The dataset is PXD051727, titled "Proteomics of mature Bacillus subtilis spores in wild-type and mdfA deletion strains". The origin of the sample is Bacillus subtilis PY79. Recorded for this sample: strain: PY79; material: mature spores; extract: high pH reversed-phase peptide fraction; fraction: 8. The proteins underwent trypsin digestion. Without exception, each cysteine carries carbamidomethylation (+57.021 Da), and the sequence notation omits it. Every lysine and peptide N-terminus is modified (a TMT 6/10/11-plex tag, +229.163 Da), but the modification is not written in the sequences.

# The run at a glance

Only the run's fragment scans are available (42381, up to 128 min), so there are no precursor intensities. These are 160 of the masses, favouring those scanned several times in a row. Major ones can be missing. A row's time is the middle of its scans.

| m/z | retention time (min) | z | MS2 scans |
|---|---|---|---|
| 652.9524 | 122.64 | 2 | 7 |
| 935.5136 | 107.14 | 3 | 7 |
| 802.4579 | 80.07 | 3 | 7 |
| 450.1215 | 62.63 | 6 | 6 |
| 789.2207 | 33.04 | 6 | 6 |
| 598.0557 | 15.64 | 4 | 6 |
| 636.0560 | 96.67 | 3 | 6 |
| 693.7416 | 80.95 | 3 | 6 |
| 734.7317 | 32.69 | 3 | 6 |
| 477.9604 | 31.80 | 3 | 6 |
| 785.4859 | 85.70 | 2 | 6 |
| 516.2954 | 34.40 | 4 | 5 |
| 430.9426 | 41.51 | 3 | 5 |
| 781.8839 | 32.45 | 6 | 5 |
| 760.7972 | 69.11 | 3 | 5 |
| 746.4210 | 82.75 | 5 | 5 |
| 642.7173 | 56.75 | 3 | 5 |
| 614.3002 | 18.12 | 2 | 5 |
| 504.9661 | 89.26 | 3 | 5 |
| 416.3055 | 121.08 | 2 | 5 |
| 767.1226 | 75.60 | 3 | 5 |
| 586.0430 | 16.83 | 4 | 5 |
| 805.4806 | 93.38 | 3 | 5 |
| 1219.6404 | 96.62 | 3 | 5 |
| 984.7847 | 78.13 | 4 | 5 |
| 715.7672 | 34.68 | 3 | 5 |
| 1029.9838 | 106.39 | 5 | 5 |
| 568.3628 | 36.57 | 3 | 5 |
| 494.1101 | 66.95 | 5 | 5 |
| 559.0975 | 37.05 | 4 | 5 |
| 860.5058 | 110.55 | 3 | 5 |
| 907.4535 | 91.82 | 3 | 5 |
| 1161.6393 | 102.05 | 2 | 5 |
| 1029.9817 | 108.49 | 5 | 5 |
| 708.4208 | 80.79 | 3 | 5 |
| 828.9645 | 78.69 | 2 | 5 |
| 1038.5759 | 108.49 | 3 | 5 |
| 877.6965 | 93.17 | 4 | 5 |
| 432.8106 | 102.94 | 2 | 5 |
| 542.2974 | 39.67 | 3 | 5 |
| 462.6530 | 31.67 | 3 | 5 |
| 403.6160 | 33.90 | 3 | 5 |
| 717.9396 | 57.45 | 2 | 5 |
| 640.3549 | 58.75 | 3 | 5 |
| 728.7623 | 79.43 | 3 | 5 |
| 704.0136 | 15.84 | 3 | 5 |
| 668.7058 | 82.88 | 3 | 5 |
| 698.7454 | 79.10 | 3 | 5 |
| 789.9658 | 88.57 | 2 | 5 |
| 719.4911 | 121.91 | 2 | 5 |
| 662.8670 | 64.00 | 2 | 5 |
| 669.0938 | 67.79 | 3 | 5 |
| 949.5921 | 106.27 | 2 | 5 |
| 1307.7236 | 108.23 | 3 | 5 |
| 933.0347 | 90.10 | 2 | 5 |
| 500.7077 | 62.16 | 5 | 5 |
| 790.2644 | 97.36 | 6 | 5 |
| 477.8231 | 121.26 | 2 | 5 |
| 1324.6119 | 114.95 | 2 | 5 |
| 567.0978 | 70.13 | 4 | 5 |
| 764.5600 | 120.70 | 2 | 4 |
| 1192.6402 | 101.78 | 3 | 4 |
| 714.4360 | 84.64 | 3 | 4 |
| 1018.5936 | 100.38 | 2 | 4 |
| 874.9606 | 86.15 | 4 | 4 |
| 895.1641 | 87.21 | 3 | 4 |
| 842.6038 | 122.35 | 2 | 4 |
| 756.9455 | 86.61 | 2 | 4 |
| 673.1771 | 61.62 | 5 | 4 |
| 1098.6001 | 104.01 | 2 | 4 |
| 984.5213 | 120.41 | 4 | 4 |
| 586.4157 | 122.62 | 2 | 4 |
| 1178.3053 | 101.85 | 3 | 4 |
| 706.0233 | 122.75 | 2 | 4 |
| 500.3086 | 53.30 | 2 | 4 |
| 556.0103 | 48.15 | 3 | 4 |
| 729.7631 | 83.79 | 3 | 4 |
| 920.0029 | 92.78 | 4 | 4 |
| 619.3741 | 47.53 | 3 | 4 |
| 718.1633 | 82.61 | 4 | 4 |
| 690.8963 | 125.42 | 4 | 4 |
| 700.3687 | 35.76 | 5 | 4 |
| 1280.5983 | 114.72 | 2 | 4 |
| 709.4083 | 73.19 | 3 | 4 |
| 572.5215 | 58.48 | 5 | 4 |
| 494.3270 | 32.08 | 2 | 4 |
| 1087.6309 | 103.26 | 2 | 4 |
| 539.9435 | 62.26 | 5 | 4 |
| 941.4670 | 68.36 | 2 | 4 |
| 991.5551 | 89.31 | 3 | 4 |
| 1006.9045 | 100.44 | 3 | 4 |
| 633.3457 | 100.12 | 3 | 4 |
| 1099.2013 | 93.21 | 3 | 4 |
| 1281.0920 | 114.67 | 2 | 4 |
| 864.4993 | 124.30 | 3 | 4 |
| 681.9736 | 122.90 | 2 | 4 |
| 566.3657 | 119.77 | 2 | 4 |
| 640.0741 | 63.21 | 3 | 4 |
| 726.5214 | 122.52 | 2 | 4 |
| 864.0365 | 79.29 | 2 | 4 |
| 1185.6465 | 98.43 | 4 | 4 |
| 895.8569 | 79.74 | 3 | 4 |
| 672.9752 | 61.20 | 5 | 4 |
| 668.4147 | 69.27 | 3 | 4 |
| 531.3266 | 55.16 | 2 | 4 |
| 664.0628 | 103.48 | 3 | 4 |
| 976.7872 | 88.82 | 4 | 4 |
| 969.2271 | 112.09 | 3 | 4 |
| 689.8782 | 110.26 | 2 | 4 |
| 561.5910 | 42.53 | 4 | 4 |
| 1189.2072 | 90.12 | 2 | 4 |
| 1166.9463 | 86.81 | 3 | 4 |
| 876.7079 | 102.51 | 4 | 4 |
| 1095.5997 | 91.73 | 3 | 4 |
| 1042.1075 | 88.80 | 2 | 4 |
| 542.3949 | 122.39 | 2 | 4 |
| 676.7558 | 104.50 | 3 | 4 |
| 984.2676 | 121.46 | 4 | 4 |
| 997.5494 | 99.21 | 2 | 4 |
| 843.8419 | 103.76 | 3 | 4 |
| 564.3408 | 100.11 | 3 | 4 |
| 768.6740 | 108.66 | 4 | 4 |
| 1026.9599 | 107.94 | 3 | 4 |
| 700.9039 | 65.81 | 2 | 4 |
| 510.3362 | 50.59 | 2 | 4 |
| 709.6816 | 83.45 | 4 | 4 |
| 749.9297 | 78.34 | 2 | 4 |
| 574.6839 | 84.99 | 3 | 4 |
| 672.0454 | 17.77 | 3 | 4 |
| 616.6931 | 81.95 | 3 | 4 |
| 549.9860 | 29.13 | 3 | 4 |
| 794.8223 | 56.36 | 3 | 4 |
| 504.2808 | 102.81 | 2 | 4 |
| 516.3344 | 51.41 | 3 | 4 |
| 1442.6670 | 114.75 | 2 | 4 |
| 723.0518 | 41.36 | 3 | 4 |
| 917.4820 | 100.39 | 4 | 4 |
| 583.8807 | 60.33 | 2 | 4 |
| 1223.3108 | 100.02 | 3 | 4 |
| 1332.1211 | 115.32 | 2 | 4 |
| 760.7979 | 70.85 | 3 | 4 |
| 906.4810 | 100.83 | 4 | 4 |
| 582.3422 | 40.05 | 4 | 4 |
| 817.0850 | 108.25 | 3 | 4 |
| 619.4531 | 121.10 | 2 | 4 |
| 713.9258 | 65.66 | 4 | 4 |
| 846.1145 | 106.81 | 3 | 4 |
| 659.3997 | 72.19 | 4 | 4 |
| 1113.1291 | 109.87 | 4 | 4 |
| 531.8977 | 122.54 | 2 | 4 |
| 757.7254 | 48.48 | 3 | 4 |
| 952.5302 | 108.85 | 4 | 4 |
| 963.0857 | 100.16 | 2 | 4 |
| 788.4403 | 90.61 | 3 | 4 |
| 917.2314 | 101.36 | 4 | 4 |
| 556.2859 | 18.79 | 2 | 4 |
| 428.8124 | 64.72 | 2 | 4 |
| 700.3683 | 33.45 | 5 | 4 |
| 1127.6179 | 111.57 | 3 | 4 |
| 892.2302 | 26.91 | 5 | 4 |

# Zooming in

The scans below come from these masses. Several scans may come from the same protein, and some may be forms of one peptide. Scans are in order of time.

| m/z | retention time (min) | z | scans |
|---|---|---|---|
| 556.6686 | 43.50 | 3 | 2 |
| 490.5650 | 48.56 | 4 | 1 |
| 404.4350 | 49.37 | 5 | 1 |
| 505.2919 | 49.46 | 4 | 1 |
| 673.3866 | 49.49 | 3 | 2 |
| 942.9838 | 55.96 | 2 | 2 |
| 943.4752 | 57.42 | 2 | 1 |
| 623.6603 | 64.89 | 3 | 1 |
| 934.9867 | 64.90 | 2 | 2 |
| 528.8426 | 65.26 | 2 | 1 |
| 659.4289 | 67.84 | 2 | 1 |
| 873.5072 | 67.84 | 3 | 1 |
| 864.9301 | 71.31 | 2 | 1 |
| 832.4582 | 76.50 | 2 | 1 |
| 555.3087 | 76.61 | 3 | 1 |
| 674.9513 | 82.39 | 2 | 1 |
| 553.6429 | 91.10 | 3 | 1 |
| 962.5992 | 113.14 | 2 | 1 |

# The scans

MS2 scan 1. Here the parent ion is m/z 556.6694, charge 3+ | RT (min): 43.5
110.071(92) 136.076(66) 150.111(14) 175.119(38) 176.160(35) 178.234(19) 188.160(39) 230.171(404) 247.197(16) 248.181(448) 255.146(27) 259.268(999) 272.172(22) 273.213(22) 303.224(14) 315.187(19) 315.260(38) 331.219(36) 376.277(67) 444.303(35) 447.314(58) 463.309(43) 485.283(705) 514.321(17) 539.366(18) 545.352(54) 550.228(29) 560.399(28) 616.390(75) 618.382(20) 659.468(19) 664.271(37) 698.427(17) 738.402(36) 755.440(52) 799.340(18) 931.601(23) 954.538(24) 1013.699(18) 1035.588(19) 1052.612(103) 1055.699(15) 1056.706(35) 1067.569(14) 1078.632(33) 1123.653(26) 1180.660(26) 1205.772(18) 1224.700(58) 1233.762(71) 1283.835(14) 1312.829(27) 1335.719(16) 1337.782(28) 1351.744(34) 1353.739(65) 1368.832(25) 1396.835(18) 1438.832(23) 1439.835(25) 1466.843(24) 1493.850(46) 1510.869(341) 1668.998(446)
Explained peaks: 175.12 = y1 +R, 272.17 = y2 +P, 1052.61 = y6, 1123.65 = y7 +A, 1224.70 = y8 +T, 1337.78 = y9 +I, 331.22 = b1 +T, 444.30 = b2 +I, 545.35 = b3 +T, 616.39 = b4 +A, 1233.76 = b7 +PYK, 1396.84 = b8 +Y, 255.15 = y2-NH3, 1035.59 = y6-NH3, 303.22 = a1, 1205.77 = a7, 1368.83 = a8, 136.08 = immonium Y, 230.17 = cleaved tag
Best candidate: TITAPYKYPR, 90%
Source protein: Uncharacterized acyl--CoA ligase YtcI (ytcI, C0SPB0)

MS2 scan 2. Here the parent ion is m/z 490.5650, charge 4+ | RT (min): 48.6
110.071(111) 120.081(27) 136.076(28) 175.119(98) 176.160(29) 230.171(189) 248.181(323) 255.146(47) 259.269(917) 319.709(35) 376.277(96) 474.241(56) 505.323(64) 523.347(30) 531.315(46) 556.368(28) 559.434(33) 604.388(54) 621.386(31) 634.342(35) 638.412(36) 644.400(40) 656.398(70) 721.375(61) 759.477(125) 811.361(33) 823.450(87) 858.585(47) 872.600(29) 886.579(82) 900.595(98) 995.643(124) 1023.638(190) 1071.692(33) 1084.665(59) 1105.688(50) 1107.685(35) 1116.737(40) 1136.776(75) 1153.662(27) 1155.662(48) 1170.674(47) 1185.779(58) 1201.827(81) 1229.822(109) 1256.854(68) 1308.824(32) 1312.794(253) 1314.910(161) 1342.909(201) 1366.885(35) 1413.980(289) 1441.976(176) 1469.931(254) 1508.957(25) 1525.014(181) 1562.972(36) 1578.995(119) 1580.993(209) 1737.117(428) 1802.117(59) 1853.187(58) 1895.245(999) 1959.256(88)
Explained peaks: 175.12 = y1 +R, 759.48 = b3 +KGD, 1116.74 = b4 +K, 1229.82 = b5 +L, 1342.91 = b6 +I, 1441.98 = b7 +V, 255.15 = y2-NH3, 1136.78 = y8-CH4SO, 1308.82 = y10-CH4SO, 1525.01 = b8-CH4SO, 559.43 = a1, 1201.83 = a5, 1314.91 = a6, 1413.98 = a7, 1959.26 = precursor, 230.17 = cleaved tag
Best candidate: KGDKLIVM[+15.9949]VPR, 90%
Source protein: Uncharacterized acyl--CoA ligase YtcI (ytcI, C0SPB0)

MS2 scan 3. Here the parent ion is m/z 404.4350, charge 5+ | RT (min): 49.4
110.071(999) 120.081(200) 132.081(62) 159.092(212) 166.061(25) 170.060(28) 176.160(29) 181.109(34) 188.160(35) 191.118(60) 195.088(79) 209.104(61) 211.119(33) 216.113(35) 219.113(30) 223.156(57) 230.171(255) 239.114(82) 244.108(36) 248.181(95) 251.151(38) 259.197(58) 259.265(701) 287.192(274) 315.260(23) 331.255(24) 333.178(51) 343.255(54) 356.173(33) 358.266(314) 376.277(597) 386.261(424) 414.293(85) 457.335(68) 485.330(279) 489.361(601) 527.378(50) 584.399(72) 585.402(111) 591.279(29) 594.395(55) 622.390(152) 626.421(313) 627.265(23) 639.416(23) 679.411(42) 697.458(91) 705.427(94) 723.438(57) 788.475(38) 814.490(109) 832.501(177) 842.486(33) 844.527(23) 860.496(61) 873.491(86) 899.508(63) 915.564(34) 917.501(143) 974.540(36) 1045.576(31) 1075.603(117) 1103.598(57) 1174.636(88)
Explained peaks: 376.28 = y1 +K, 489.36 = y2 +L, 626.42 = y3 +H, 697.46 = y4 +A, 844.53 = y5 +F, 915.56 = y6 +A, 287.19 = b1 +G, 386.26 = b2 +V, 485.33 = b3 +V, 622.39 = b4 +H, 723.44 = b5 +T, 860.50 = b6 +H, 1103.60 = b8 +GW, 1174.64 = b9 +A, 705.43 = b5-H2O, 842.49 = b6-H2O, 899.51 = b7-H2O, 259.20 = a1, 358.27 = a2, 457.34 = a3, 594.40 = a4, 832.50 = a6, 1075.60 = a8, 181.11 = int AH-CO, 191.12 = int AF-CO, 195.09 = int HG, 209.10 = int AH, 211.12 = int HT-CO, 216.11 = int GW-CO, 219.11 = int AF, 223.16 = int HL-CO, 239.11 = int HT, 244.11 = int GW, 251.15 = int HL, 356.17 = int FAH, 110.07 = immonium H, 120.08 = immonium F, 159.09 = immonium W, 230.17 = cleaved tag
Best candidate: GVVHTHGWAFAHLK, 99%
Source protein: Uncharacterized acyl--CoA ligase YtcI (ytcI, C0SPB0)

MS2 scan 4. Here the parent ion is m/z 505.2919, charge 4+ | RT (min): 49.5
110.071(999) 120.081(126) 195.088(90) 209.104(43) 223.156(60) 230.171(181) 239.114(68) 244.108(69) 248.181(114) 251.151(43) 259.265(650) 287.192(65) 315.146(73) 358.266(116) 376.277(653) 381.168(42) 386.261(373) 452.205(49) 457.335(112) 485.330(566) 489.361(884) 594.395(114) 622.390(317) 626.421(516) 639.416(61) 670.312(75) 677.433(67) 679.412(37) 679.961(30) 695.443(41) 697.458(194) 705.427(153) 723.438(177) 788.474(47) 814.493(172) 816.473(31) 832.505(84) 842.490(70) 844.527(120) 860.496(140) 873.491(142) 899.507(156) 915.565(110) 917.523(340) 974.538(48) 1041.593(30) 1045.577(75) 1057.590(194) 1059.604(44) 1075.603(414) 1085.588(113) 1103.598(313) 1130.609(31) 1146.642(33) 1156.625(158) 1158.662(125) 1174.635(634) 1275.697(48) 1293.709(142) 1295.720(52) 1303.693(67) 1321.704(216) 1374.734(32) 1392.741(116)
Same neutral mass as scan 3, at another charge and at about the same time. Recurring here: scan 3's b8, b9, y1, y2, y3, y4, y5 and y6.
Explained peaks: 376.28 = y1 +K, 489.36 = y2 +L, 626.42 = y3 +H, 697.46 = y4 +A, 844.53 = y5 +F, 915.57 = y6 +A, 1158.66 = y8 +GW, 1295.72 = y9 +H, 287.19 = b1 +G, 386.26 = b2 +V, 485.33 = b3 +V, 622.39 = b4 +H, 723.44 = b5 +T, 860.50 = b6 +H, 917.52 = b7 +G, 1103.60 = b8 +W, 1174.64 = b9 +A, 1321.70 = b10 +F, 1392.74 = b11 +A, 705.43 = b5-H2O, 842.49 = b6-H2O, 899.51 = b7-H2O, 1085.59 = b8-H2O, 1156.63 = b9-H2O, 1303.69 = b10-H2O, 1374.73 = b11-H2O, 358.27 = a2, 457.34 = a3, 594.40 = a4, 695.44 = a5, 832.51 = a6, 1075.60 = a8, 1146.64 = a9, 1293.71 = a10, 195.09 = int HG, 209.10 = int AH, 223.16 = int HL-CO, 239.11 = int HT, 244.11 = int GW, 251.15 = int HL, 315.15 = int GWA, 381.17 = int HGW, 452.21 = int HGWA, 110.07 = immonium H, 120.08 = immonium F, 230.17 = cleaved tag
Best candidate: GVVHTHGWAFAHLK, 99%
Source protein: Uncharacterized acyl--CoA ligase YtcI (ytcI, C0SPB0)

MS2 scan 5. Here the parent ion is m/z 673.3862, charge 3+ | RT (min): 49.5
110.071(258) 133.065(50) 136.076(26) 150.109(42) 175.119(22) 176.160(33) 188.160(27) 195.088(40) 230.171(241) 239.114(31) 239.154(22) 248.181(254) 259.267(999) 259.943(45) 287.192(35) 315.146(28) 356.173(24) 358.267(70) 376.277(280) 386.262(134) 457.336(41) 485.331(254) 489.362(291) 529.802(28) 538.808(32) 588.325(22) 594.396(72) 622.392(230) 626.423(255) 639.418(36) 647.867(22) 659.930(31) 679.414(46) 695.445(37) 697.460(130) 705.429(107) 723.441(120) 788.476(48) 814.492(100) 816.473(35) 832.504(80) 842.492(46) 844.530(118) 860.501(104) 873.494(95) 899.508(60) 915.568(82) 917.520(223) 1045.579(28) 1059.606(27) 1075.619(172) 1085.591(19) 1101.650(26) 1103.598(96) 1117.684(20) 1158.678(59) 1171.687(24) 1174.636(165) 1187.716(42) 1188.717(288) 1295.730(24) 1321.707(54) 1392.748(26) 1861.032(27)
Same neutral mass as scan 4, in a different charge state and at about the same time. Recurring here: that scan's y1, y2, y3, y4, y5, y6, y8 and y9.
Explained peaks: 376.28 = y1 +K, 489.36 = y2 +L, 626.42 = y3 +H, 697.46 = y4 +A, 844.53 = y5 +F, 915.57 = y6 +A, 1101.65 = y7 +W, 1158.68 = y8 +G, 1295.73 = y9 +H, 287.19 = b1 +G, 386.26 = b2 +V, 485.33 = b3 +V, 622.39 = b4 +H, 723.44 = b5 +T, 860.50 = b6 +H, 917.52 = b7 +G, 1103.60 = b8 +W, 1174.64 = b9 +A, 1321.71 = b10 +F, 1392.75 = b11 +A, 705.43 = b5-H2O, 842.49 = b6-H2O, 899.51 = b7-H2O, 1085.59 = b8-H2O, 358.27 = a2, 457.34 = a3, 594.40 = a4, 695.45 = a5, 832.50 = a6, 195.09 = int HG, 239.11 = int HT, 315.15 = int GWA, 356.17 = int FAH, 110.07 = immonium H, 230.17 = cleaved tag
Best candidate: GVVHTHGWAFAHLK, 99%
Source protein: Uncharacterized acyl--CoA ligase YtcI (ytcI, C0SPB0)

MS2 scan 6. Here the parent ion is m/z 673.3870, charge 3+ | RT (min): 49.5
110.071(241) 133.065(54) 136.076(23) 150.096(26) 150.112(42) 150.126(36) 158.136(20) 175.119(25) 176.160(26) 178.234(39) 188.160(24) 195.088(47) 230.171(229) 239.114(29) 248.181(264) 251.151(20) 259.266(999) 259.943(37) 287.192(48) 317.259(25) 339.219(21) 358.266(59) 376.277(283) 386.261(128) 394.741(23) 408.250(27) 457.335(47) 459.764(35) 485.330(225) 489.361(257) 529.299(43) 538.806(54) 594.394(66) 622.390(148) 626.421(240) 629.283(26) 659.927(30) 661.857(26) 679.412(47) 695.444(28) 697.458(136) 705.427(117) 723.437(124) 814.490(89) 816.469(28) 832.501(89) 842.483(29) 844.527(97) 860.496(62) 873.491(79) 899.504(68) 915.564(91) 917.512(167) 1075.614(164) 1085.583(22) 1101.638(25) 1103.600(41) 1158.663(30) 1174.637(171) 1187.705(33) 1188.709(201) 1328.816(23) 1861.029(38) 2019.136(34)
Same neutral mass as scan 3, in a different charge state and at about the same time. Recurring here: scan 3's b8, b9, y1, y2, y3, y4, y5 and y6.
Explained peaks: 376.28 = y1 +K, 489.36 = y2 +L, 626.42 = y3 +H, 697.46 = y4 +A, 844.53 = y5 +F, 915.56 = y6 +A, 1101.64 = y7 +W, 1158.66 = y8 +G, 287.19 = b1 +G, 386.26 = b2 +V, 485.33 = b3 +V, 622.39 = b4 +H, 723.44 = b5 +T, 860.50 = b6 +H, 917.51 = b7 +G, 1103.60 = b8 +W, 1174.64 = b9 +A, 705.43 = b5-H2O, 842.48 = b6-H2O, 899.50 = b7-H2O, 1085.58 = b8-H2O, 358.27 = a2, 457.34 = a3, 594.39 = a4, 695.44 = a5, 832.50 = a6, 195.09 = int HG, 239.11 = int HT, 251.15 = int HL, 110.07 = immonium H, 230.17 = cleaved tag
Best candidate: GVVHTHGWAFAHLK, 99%
Source protein: Uncharacterized acyl--CoA ligase YtcI (ytcI, C0SPB0)

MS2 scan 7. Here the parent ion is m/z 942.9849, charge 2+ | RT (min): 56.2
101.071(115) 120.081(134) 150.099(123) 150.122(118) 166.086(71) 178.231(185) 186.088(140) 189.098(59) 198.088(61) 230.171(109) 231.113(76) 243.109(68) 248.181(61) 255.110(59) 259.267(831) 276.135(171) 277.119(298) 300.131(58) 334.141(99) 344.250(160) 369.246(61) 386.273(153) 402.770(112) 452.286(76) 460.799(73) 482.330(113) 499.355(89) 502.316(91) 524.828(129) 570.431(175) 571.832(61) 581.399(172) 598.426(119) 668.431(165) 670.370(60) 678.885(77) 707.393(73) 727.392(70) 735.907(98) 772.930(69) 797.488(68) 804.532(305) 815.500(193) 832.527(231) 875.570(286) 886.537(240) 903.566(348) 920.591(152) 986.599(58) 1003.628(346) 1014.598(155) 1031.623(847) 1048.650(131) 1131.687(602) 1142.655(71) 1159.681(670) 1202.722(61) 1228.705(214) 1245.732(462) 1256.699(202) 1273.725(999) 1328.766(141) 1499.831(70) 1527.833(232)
Explained peaks: 166.09 = y1 +F, 386.27 = b1 +R, 499.36 = b2 +L, 598.43 = b3 +V, 832.53 = b5 +SF, 903.57 = b6 +A, 1031.62 = b7 +Q, 1159.68 = b8 +Q, 1273.73 = b9 +N, 276.14 = y2-H2O, 277.12 = y2-NH3, 334.14 = y3-NH3, 482.33 = b2-NH3, 581.40 = b3-NH3, 668.43 = b4-NH3, 815.50 = b5-NH3, 886.54 = b6-NH3, 1014.60 = b7-NH3, 1142.66 = b8-NH3, 571.83 = b8-NH3++, 1256.70 = b9-NH3, 1527.83 = b13-CH4SO, 570.43 = a3, 804.53 = a5, 875.57 = a6, 1003.63 = a7, 1131.69 = a8, 1245.73 = a9, 186.09 = int GQ, 243.11 = int QN, 300.13 = int GGGQ, 101.07 = immonium Q, 120.08 = immonium F, 230.17 = cleaved tag
Best candidate: RLVSFAQQNM[+15.9949]GGGQF, 99%
Source protein: Small, acid-soluble spore protein A (sspA, P04831)

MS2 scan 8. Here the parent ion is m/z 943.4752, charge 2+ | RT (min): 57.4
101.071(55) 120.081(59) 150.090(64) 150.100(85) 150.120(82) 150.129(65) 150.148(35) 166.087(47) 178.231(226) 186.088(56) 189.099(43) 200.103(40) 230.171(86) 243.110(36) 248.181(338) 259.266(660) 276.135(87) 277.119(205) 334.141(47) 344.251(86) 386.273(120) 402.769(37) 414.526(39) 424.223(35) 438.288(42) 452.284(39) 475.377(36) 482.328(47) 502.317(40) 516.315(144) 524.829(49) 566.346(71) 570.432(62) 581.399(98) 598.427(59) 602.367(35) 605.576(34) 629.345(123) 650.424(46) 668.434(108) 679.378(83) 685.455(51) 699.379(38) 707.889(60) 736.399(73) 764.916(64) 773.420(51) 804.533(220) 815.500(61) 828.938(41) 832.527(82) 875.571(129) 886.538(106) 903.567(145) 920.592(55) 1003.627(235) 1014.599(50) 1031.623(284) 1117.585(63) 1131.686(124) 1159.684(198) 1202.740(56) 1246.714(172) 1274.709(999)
Explained peaks: 166.09 = y1 +F, 386.27 = b1 +R, 598.43 = b3 +LV, 685.46 = b4 +S, 832.53 = b5 +F, 903.57 = b6 +A, 1031.62 = b7 +Q, 516.32 = b7++, 1159.68 = b8 +Q, 276.14 = y2-H2O, 277.12 = y2-NH3, 334.14 = y3-NH3, 482.33 = b2-NH3, 581.40 = b3-NH3, 668.43 = b4-NH3, 815.50 = b5-NH3, 886.54 = b6-NH3, 1014.60 = b7-NH3, 570.43 = a3, 804.53 = a5, 875.57 = a6, 1003.63 = a7, 1131.69 = a8, 243.11 = int GGQ, 101.07 = immonium Q, 120.08 = immonium F, 230.17 = cleaved tag
Best candidate: RLVSFAQQNM[+15.9949]GGGQF isolated at M+1, 35%; else RLVSFAEQNM[+15.9949]GGGQF, 25%; else RLVSFAQENM[+15.9949]GGGQF, 10%; else something unlisted, 30%
Source protein: Small, acid-soluble spore protein A (sspA, P04831), if the peptide is right

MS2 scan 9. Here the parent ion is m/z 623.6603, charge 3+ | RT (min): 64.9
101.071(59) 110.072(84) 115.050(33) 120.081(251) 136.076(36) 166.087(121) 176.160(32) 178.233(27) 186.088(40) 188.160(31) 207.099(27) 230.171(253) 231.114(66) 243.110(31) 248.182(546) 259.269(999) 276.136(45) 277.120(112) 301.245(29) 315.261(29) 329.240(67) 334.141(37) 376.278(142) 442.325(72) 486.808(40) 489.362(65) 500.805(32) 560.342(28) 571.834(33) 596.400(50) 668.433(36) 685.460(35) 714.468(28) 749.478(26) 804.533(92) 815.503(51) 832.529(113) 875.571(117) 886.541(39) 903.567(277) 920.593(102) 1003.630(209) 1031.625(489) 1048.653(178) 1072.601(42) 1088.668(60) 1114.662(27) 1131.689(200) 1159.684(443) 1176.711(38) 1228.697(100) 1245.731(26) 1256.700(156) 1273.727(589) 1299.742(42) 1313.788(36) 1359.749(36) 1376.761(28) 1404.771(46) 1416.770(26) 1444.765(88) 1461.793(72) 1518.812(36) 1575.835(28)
Compared with scan 7, this peptide measures about 16.00 Da lighter. Recurring here: that scan's b5, b6, b7, b8, b9 and y1.
Explained peaks: 166.09 = y1 +F, 685.46 = b4, 832.53 = b5 +F, 903.57 = b6 +A, 1031.63 = b7 +Q, 1159.68 = b8 +Q, 1273.73 = b9 +N, 1404.77 = b10 +M, 1461.79 = b11 +G, 1518.81 = b12 +G, 1575.84 = b13 +G, 276.14 = y2-H2O, 277.12 = y2-NH3, 334.14 = y3-NH3, 668.43 = b4-NH3, 815.50 = b5-NH3, 886.54 = b6-NH3, 571.83 = b8-NH3++, 1256.70 = b9-NH3, 1444.77 = b11-NH3, 804.53 = a5, 875.57 = a6, 1003.63 = a7, 1131.69 = a8, 1245.73 = a9, 115.05 = int GG, 186.09 = int GQ, 243.11 = int QN, 101.07 = immonium Q, 120.08 = immonium F, 230.17 = cleaved tag
Best candidate: RLVSFAQQNMGGGQF, 99%
Source protein: Small, acid-soluble spore protein A (sspA, P04831)

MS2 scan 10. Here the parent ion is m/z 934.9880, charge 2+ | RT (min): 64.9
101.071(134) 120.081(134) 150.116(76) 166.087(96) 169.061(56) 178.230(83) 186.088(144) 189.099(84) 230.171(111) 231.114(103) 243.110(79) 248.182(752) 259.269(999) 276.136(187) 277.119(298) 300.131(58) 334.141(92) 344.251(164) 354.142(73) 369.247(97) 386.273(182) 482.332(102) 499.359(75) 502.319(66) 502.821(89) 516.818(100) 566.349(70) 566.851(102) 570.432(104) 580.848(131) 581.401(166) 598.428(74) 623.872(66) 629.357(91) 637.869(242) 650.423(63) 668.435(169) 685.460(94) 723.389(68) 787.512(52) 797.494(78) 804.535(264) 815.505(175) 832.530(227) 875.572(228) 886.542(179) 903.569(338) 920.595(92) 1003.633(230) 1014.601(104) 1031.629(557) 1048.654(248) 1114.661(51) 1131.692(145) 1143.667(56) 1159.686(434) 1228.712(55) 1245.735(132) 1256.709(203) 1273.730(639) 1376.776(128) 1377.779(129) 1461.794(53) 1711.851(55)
Same neutral mass as scan 9, in a different charge state and at about the same time. Recurring here: scan 9's b4, b5, b6, b7, b8, b9, b11 and y1.
Explained peaks: 166.09 = y1 +F, 386.27 = b1 +R, 499.36 = b2 +L, 598.43 = b3 +V, 685.46 = b4 +S, 832.53 = b5 +F, 903.57 = b6 +A, 1031.63 = b7 +Q, 1159.69 = b8 +Q, 1273.73 = b9 +N, 1461.79 = b11 +MG, 276.14 = y2-H2O, 277.12 = y2-NH3, 334.14 = y3-NH3, 482.33 = b2-NH3, 581.40 = b3-NH3, 668.44 = b4-NH3, 815.51 = b5-NH3, 886.54 = b6-NH3, 1014.60 = b7-NH3, 1256.71 = b9-NH3, 570.43 = a3, 804.54 = a5, 875.57 = a6, 1003.63 = a7, 1131.69 = a8, 1245.74 = a9, 186.09 = int GQ, 243.11 = int QN, 300.13 = int GGGQ, 101.07 = immonium Q, 120.08 = immonium F, 230.17 = cleaved tag
Best candidate: RLVSFAQQNMGGGQF, 99%
Source protein: Small, acid-soluble spore protein A (sspA, P04831)

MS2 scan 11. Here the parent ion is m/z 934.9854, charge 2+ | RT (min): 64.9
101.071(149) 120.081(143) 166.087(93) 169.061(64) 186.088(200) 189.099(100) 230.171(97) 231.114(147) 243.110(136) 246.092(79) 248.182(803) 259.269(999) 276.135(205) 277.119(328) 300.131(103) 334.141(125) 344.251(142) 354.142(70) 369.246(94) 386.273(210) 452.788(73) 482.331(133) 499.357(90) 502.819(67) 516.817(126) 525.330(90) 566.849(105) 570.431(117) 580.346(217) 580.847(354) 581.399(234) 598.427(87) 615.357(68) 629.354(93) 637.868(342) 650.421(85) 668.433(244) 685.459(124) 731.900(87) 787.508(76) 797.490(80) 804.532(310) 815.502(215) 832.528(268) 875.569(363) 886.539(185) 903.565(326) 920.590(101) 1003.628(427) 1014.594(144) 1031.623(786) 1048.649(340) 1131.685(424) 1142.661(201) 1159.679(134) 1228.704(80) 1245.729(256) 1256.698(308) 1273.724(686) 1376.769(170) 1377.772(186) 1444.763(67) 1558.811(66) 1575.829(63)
The same neutral mass as scan 9, in a different charge state and at about the same time. Recurring here: that scan's b4, b5, b6, b7, b8, b9, b13 and y1.
Explained peaks: 166.09 = y1 +F, 386.27 = b1 +R, 499.36 = b2 +L, 598.43 = b3 +V, 685.46 = b4 +S, 832.53 = b5 +F, 903.57 = b6 +A, 1031.62 = b7 +Q, 1159.68 = b8 +Q, 580.35 = b8++, 1273.72 = b9 +N, 1575.83 = b13, 276.14 = y2-H2O, 277.12 = y2-NH3, 334.14 = y3-NH3, 482.33 = b2-NH3, 581.40 = b3-NH3, 668.43 = b4-NH3, 815.50 = b5-NH3, 886.54 = b6-NH3, 1014.59 = b7-NH3, 1142.66 = b8-NH3, 1256.70 = b9-NH3, 1444.76 = b11-NH3, 1558.81 = b13-NH3, 570.43 = a3, 804.53 = a5, 875.57 = a6, 1003.63 = a7, 1131.69 = a8, 1245.73 = a9, 186.09 = int GQ, 243.11 = int QN, 246.09 = int NM, 300.13 = int GGGQ, 101.07 = immonium Q, 120.08 = immonium F, 230.17 = cleaved tag
Best candidate: RLVSFAQQNMGGGQF, 99%
Source protein: Small, acid-soluble spore protein A (sspA, P04831)

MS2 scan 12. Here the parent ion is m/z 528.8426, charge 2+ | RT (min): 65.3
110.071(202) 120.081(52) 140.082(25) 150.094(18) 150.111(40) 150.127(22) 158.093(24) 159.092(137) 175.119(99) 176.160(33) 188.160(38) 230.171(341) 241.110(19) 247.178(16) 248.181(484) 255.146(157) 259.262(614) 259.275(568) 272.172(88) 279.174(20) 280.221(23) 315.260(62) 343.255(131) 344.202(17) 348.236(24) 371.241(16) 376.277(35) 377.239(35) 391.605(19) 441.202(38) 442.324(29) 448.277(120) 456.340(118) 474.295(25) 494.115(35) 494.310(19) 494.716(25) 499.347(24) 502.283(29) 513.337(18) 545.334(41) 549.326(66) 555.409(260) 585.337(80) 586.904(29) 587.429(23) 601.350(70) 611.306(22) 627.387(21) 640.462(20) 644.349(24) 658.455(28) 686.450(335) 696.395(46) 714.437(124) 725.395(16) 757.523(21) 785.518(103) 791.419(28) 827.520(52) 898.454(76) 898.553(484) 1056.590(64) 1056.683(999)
Explained peaks: 175.12 = y1 +R, 272.17 = y2 +P, 371.24 = y3 +V, 502.28 = y4 +M, 601.35 = y5 +V, 714.44 = y6 +I, 343.26 = b1 +L, 456.34 = b2 +I, 555.41 = b3 +V, 686.45 = b4 +M, 785.52 = b5 +V, 158.09 = y1-NH3, 255.15 = y2-NH3, 315.26 = a1, 658.46 = a4, 757.52 = a5, 1056.68 = precursor, 344.20 = int IVM, 230.17 = cleaved tag
Best candidate: LIVMVPR, 99%
Source protein: Uncharacterized acyl--CoA ligase YtcI (ytcI, C0SPB0)

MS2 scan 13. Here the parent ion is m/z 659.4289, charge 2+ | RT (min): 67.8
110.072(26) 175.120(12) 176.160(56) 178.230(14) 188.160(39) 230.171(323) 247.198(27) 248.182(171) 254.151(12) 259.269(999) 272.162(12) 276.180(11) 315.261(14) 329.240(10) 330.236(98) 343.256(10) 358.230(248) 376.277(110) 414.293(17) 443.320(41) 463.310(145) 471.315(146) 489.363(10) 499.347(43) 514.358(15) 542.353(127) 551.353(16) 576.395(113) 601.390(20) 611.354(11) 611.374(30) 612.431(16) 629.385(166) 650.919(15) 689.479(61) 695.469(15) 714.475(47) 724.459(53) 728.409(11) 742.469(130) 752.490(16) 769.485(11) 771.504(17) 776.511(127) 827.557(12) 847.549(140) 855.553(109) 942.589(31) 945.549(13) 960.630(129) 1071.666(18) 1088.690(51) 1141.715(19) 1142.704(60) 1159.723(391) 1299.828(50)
Explained peaks: 376.28 = y1 +K, 463.31 = y2 +S, 576.40 = y3 +L, 689.48 = y4 +L, 776.51 = y5 +S, 847.55 = y6 +A, 960.63 = y7 +L, 358.23 = b1 +Q, 471.32 = b2 +L, 542.35 = b3 +A, 629.39 = b4 +S, 742.47 = b5 +L, 855.55 = b6 +L, 942.59 = b7 +S, 611.37 = b4-H2O, 724.46 = b5-H2O, 330.24 = a1, 443.32 = a2, 514.36 = a3, 601.39 = a4, 714.48 = a5, 827.56 = a6, 650.92 = precursor-NH3++, 254.15 = int LAS-H2O, 272.16 = int LAS, 230.17 = cleaved tag
Best candidate: QLASLLSK, 99%
Source protein: Putative quinone oxidoreductase YhfP (yhfP, O07615)

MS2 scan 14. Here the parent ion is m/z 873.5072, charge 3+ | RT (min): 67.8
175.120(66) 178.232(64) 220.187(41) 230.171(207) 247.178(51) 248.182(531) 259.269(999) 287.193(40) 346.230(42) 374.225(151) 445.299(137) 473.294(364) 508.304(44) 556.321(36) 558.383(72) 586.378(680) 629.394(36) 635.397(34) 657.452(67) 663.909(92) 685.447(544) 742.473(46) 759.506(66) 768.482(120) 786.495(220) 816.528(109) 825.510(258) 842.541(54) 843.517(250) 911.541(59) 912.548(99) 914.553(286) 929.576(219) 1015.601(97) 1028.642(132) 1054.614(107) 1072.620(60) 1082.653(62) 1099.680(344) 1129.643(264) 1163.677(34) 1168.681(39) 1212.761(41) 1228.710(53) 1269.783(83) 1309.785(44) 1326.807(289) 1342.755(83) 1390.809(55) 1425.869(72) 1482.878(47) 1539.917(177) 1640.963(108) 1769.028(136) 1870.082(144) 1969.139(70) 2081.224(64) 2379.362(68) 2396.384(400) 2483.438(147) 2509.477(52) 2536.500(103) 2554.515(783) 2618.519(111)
Explained peaks: 175.12 = y1 +R, 759.51 = y4 +LNK, 1163.68 = y8, 1390.81 = y11 +GGI, 287.19 = b1 +G, 374.23 = b2 +S, 473.29 = b3 +V, 586.38 = b4 +L, 685.45 = b5 +V, 786.50 = b6 +T, 843.52 = b7 +G, 914.55 = b8 +A, 1015.60 = b9 +T, 1072.62 = b10 +G, 1129.64 = b11 +G, 1228.71 = b12 +V, 1342.76 = b14 +GG, 629.39 = y3-NH3, 742.47 = y4-NH3, 842.54 = y5-CH4SO, 929.58 = y6-CH4SO, 1028.64 = y7-CH4SO, 1099.68 = y8-CH4SO, 1212.76 = y9-CH4SO, 1269.78 = y10-CH4SO, 1326.81 = y11-CH4SO, 1425.87 = y12-CH4SO, 1539.92 = y14-CH4SO, 1640.96 = y15-CH4SO, 1769.03 = y17-CH4SO, 1870.08 = y18-CH4SO, 1969.14 = y19-CH4SO, 768.48 = b6-H2O, 825.51 = b7-H2O, 1054.61 = b10-H2O, 346.23 = a2, 445.30 = a3, 558.38 = a4, 657.45 = a5, 2618.52 = precursor, 230.17 = cleaved tag
Best candidate: GSVLVTGATGGVGGIAVSM[+15.9949]LNKR, 99%
Source protein: Putative quinone oxidoreductase YhfP (yhfP, O07615)

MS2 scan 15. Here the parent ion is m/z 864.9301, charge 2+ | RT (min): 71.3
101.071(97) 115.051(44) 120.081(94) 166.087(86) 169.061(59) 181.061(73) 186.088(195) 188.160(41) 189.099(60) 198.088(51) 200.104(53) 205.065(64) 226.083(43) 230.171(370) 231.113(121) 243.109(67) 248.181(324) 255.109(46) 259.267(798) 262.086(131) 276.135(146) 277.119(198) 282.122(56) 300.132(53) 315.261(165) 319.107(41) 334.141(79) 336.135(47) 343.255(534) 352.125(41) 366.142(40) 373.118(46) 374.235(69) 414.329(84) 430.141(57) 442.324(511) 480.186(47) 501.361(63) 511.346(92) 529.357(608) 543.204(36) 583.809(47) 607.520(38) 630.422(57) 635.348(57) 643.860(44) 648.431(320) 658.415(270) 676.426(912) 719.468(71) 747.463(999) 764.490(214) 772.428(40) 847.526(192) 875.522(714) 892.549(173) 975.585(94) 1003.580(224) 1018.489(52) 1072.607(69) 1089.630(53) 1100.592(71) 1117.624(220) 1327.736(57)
Relative to scan 7, the neutral mass is about 156.11 Da lighter. Recurring here: scan 7's y1. Shifted by that mass: scan 7's b2 to 343.26 (b1 here), b3 to 442.32 (b2 here), b5 to 676.43 (b4 here), b6 to 747.46 (b5 here), b7 to 875.52 (b6 here).
Explained peaks: 166.09 = y1 +F, 343.26 = b1 +L, 442.32 = b2 +V, 529.36 = b3 +S, 676.43 = b4 +F, 747.46 = b5 +A, 875.52 = b6 +Q, 1003.58 = b7 +Q, 1117.62 = b8 +N, 276.14 = y2-H2O, 277.12 = y2-NH3, 334.14 = y3-NH3, 511.35 = b3-H2O, 658.42 = b4-H2O, 1100.59 = b8-NH3, 315.26 = a1, 414.33 = a2, 501.36 = a3, 648.43 = a4, 719.47 = a5, 847.53 = a6, 975.59 = a7, 1089.63 = a8, 115.05 = int GG, 186.09 = int GQ, 200.10 = int AQ, 205.07 = int M[+15.9949]G, 243.11 = int QN, 262.09 = int NM[+15.9949], 300.13 = int GGGQ, 319.11 = int NM[+15.9949]G, 101.07 = immonium Q, 120.08 = immonium F, 230.17 = cleaved tag
Best candidate: LVSFAQQNM[+15.9949]GGGQF, 99%
Source protein: Small, acid-soluble spore protein A (sspA, P04831)

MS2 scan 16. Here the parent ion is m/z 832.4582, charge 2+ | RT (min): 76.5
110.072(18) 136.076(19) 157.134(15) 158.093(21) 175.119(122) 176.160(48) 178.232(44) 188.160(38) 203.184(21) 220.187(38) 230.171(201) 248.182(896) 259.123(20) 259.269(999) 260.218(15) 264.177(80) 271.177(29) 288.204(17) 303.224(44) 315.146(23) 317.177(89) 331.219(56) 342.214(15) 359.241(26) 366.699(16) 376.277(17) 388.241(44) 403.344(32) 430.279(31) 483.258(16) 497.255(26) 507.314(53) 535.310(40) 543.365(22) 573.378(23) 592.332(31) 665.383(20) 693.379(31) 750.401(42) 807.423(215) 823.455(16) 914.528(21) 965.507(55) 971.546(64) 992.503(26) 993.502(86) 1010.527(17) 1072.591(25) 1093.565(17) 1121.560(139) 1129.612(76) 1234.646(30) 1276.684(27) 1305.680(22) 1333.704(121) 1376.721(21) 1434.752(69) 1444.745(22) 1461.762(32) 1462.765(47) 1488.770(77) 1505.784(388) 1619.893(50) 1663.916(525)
Explained peaks: 175.12 = y1 +R, 288.20 = y2 +L, 359.24 = y3 +A, 430.28 = y4 +A, 543.37 = y5 +L, 914.53 = y8 +GWQ, 971.55 = y9 +G, 1072.59 = y10 +T, 1129.61 = y11 +G, 1276.68 = y12 +F, 1333.70 = y13 +G, 331.22 = b1 +T, 388.24 = b2 +G, 535.31 = b3 +F, 592.33 = b4 +G, 693.38 = b5 +T, 750.40 = b6 +G, 807.42 = b7 +G, 993.50 = b8 +W, 1121.56 = b9 +Q, 1234.65 = b10 +L, 1305.68 = b11 +A, 1376.72 = b12 +A, 158.09 = y1-NH3, 271.18 = y2-NH3, 342.21 = y3-NH3, 303.22 = a1, 507.31 = a3, 665.38 = a5, 965.51 = a8, 1093.57 = a9, 823.46 = precursor-H2O++, 1663.92 = precursor, 230.17 = cleaved tag
Best candidate: TGFGTGGWQLAALR, 99%
Source protein: GMP reductase (guaC, O05269)

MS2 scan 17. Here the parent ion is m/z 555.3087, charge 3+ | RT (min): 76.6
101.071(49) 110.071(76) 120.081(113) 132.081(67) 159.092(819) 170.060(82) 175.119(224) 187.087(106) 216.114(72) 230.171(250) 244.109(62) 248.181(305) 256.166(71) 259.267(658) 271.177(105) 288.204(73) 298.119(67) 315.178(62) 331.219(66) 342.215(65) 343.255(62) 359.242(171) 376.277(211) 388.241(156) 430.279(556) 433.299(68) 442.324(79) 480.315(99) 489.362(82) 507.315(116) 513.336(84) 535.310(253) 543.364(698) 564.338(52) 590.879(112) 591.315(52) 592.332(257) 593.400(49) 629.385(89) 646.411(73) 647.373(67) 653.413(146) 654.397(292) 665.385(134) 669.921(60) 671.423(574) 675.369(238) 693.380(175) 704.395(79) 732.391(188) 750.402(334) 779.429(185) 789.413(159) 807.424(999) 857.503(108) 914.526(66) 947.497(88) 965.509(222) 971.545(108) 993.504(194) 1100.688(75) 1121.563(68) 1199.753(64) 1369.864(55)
The same neutral mass as scan 16, in a different charge state and at about the same time. Recurring here: scan 16's b9, y1, y2, y3, y4, y5, y8 and y9.
Explained peaks: 175.12 = y1 +R, 288.20 = y2 +L, 359.24 = y3 +A, 430.28 = y4 +A, 543.36 = y5 +L, 671.42 = y6 +Q, 857.50 = y7 +W, 914.53 = y8 +G, 971.55 = y9 +G, 331.22 = b1 +T, 388.24 = b2 +G, 535.31 = b3 +F, 592.33 = b4 +G, 693.38 = b5 +T, 750.40 = b6 +G, 807.42 = b7 +G, 993.50 = b8 +W, 1121.56 = b9 +Q, 271.18 = y2-NH3, 342.22 = y3-NH3, 654.40 = y6-NH3, 675.37 = b5-H2O, 732.39 = b6-H2O, 789.41 = b7-H2O, 507.32 = a3, 665.39 = a5, 779.43 = a7, 965.51 = a8, 216.11 = int GW-CO, 244.11 = int GW, 256.17 = int LAA, 101.07 = immonium Q, 120.08 = immonium F, 159.09 = immonium W, 230.17 = cleaved tag
Best candidate: TGFGTGGWQLAALR, 99%
Source protein: GMP reductase (guaC, O05269)
Likely also present: SKQQIGVIGLAVMGK [z=4] - 376.28 = y1, 433.30 = y2, 564.34 = y3, 1100.69 = b6, 1199.75 = b7, 1369.86 = b9

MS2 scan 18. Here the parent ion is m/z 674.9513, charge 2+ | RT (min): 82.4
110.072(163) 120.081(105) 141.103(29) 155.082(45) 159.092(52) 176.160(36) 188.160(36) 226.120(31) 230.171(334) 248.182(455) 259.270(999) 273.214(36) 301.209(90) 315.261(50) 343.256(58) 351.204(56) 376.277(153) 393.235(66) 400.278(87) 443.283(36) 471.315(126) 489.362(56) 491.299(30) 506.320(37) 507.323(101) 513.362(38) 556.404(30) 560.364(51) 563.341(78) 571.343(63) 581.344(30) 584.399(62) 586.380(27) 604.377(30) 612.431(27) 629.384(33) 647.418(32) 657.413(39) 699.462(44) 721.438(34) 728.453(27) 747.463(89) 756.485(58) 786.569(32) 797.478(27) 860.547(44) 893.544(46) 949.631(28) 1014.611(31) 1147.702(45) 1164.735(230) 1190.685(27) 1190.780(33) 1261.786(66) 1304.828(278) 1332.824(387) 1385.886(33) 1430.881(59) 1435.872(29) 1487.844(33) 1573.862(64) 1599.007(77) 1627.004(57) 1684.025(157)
Explained peaks: 376.28 = y1 +K, 489.36 = y2 +L, 786.57 = y5 +LAI, 949.63 = y6 +Y, 301.21 = b1 +A, 400.28 = b2 +V, 563.34 = b3 +Y, 747.46 = b5 +LA, 860.55 = b6 +I, 273.21 = a1, 230.17 = cleaved tag
Best candidate: AVYLAILK, 75%; else something unlisted, 25%
Source protein: Uncharacterized acyl--CoA ligase YtcI (ytcI, C0SPB0), if the peptide is right

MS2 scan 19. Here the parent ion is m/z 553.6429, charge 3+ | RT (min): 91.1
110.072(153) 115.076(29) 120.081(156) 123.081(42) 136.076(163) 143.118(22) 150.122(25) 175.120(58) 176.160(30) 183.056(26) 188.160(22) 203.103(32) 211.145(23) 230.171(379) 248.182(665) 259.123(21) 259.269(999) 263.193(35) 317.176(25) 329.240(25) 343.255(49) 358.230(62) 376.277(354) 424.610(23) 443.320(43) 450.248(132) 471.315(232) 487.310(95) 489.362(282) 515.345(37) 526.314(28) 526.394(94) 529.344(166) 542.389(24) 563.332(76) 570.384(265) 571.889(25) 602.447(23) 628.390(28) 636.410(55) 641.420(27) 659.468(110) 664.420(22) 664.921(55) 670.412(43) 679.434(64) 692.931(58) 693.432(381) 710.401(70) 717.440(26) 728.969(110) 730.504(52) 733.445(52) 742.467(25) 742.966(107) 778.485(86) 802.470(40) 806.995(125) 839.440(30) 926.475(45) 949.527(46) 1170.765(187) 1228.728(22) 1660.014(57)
Explained peaks: 175.12 = y1 +R, 450.25 = y4 +GAF, 563.33 = y5 +I, 710.40 = y6 +F, 839.44 = y7 +E, 926.48 = y8 +S, 358.23 = b2 +GA, 471.32 = b3 +I, 570.38 = b4 +V, 733.45 = b5 +Y, 949.53 = b7 +SE, 802.47 = b6-H2O, 443.32 = a3, 542.39 = a4, 120.08 = immonium F, 136.08 = immonium Y, 230.17 = cleaved tag
Best candidate: GAIVYSEFIGAFR, 99%
Source protein: Uncharacterized acyl--CoA ligase YtcI (ytcI, C0SPB0)

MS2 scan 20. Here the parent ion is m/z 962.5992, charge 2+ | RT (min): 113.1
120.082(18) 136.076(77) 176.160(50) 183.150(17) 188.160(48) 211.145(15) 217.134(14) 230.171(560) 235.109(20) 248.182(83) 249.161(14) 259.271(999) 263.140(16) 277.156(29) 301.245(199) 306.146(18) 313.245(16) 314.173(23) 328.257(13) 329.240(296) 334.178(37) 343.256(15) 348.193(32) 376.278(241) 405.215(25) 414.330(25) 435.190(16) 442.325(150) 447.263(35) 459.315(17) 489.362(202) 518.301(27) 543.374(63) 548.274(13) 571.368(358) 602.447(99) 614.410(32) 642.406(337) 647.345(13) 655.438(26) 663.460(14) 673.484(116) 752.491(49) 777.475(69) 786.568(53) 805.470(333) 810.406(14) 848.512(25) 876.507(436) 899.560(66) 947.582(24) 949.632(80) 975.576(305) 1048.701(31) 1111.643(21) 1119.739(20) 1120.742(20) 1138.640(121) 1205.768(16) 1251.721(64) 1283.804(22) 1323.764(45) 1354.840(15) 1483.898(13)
Explained peaks: 376.28 = y1 +K, 489.36 = y2 +L, 602.45 = y3 +I, 673.48 = y4 +A, 786.57 = y5 +L, 949.63 = y6 +Y, 1048.70 = y7 +V, 1119.74 = y8 +A, 329.24 = b1 +V, 442.33 = b2 +L, 571.37 = b3 +E, 642.41 = b4 +A, 805.47 = b5 +Y, 876.51 = b6 +A, 975.58 = b7 +V, 1138.64 = b8 +Y, 1251.72 = b9 +L, 301.25 = a1, 414.33 = a2, 543.37 = a3, 614.41 = a4, 777.48 = a5, 848.51 = a6, 947.58 = a7, 235.11 = int AY, 249.16 = int YL-CO, 263.14 = int VY, 277.16 = int YL, 306.15 = int AYA, 314.17 = int LEA, 334.18 = int YAV, 348.19 = int YLA, 405.22 = int AYAV, 435.19 = int EAYA, 447.26 = int AVYL, 136.08 = immonium Y, 230.17 = cleaved tag, 1120.74 = y8 13C
Best candidate: VLEAYAVYLAILK, 99%
Source protein: Uncharacterized acyl--CoA ligase YtcI (ytcI, C0SPB0)

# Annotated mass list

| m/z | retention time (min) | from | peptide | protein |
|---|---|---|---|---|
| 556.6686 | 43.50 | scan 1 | TITAPYKYPR | ytcI |
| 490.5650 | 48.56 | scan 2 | KGDKLIVM[+15.9949]VPR | ytcI |
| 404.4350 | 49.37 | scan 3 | GVVHTHGWAFAHLK | ytcI |
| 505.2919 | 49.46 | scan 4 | GVVHTHGWAFAHLK | ytcI |
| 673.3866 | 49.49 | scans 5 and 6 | GVVHTHGWAFAHLK | ytcI |
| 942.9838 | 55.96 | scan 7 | RLVSFAQQNM[+15.9949]GGGQF | sspA |
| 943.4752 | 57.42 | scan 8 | RLVSFAQQNM[+15.9949]GGGQF isolated at M+1 (only a guess) | sspA, if the peptide is right |
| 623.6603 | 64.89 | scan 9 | RLVSFAQQNMGGGQF | sspA |
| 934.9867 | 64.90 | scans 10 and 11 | RLVSFAQQNMGGGQF | sspA |
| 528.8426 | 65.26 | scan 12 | LIVMVPR | ytcI |
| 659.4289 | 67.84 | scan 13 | QLASLLSK | yhfP |
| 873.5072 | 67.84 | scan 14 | GSVLVTGATGGVGGIAVSM[+15.9949]LNKR | yhfP |
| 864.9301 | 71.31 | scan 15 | LVSFAQQNM[+15.9949]GGGQF | sspA |
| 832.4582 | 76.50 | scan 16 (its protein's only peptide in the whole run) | TGFGTGGWQLAALR | guaC (rests on one peptide) |
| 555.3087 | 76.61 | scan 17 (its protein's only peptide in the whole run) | TGFGTGGWQLAALR | guaC (rests on one peptide) |
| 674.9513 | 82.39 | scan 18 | AVYLAILK (uncertain) | ytcI, if the peptide is right |
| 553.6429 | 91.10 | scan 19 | GAIVYSEFIGAFR | ytcI |
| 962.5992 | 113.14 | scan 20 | VLEAYAVYLAILK | ytcI |

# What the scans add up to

- Scans 1, 2, 3, 4, 5, 6, 12, 19 and 20: 6 peptides of Uncharacterized acyl--CoA ligase YtcI (ytcI, C0SPB0). These scans cover residues 66-89, 117-129, 187-200 and 486-495 of its 529 residues. Scan 18 may belong here too.
- Scans 7, 9, 10, 11 and 15: 2 peptides of Small, acid-soluble spore protein A (sspA, P04831). These scans cover residues 55-69 of its 69 residues. Scan 8 may belong here too.
- Scans 13 and 14: 2 peptides of Putative quinone oxidoreductase YhfP (yhfP, O07615). These scans cover residues 152-174 and 229-236 of its 330 residues.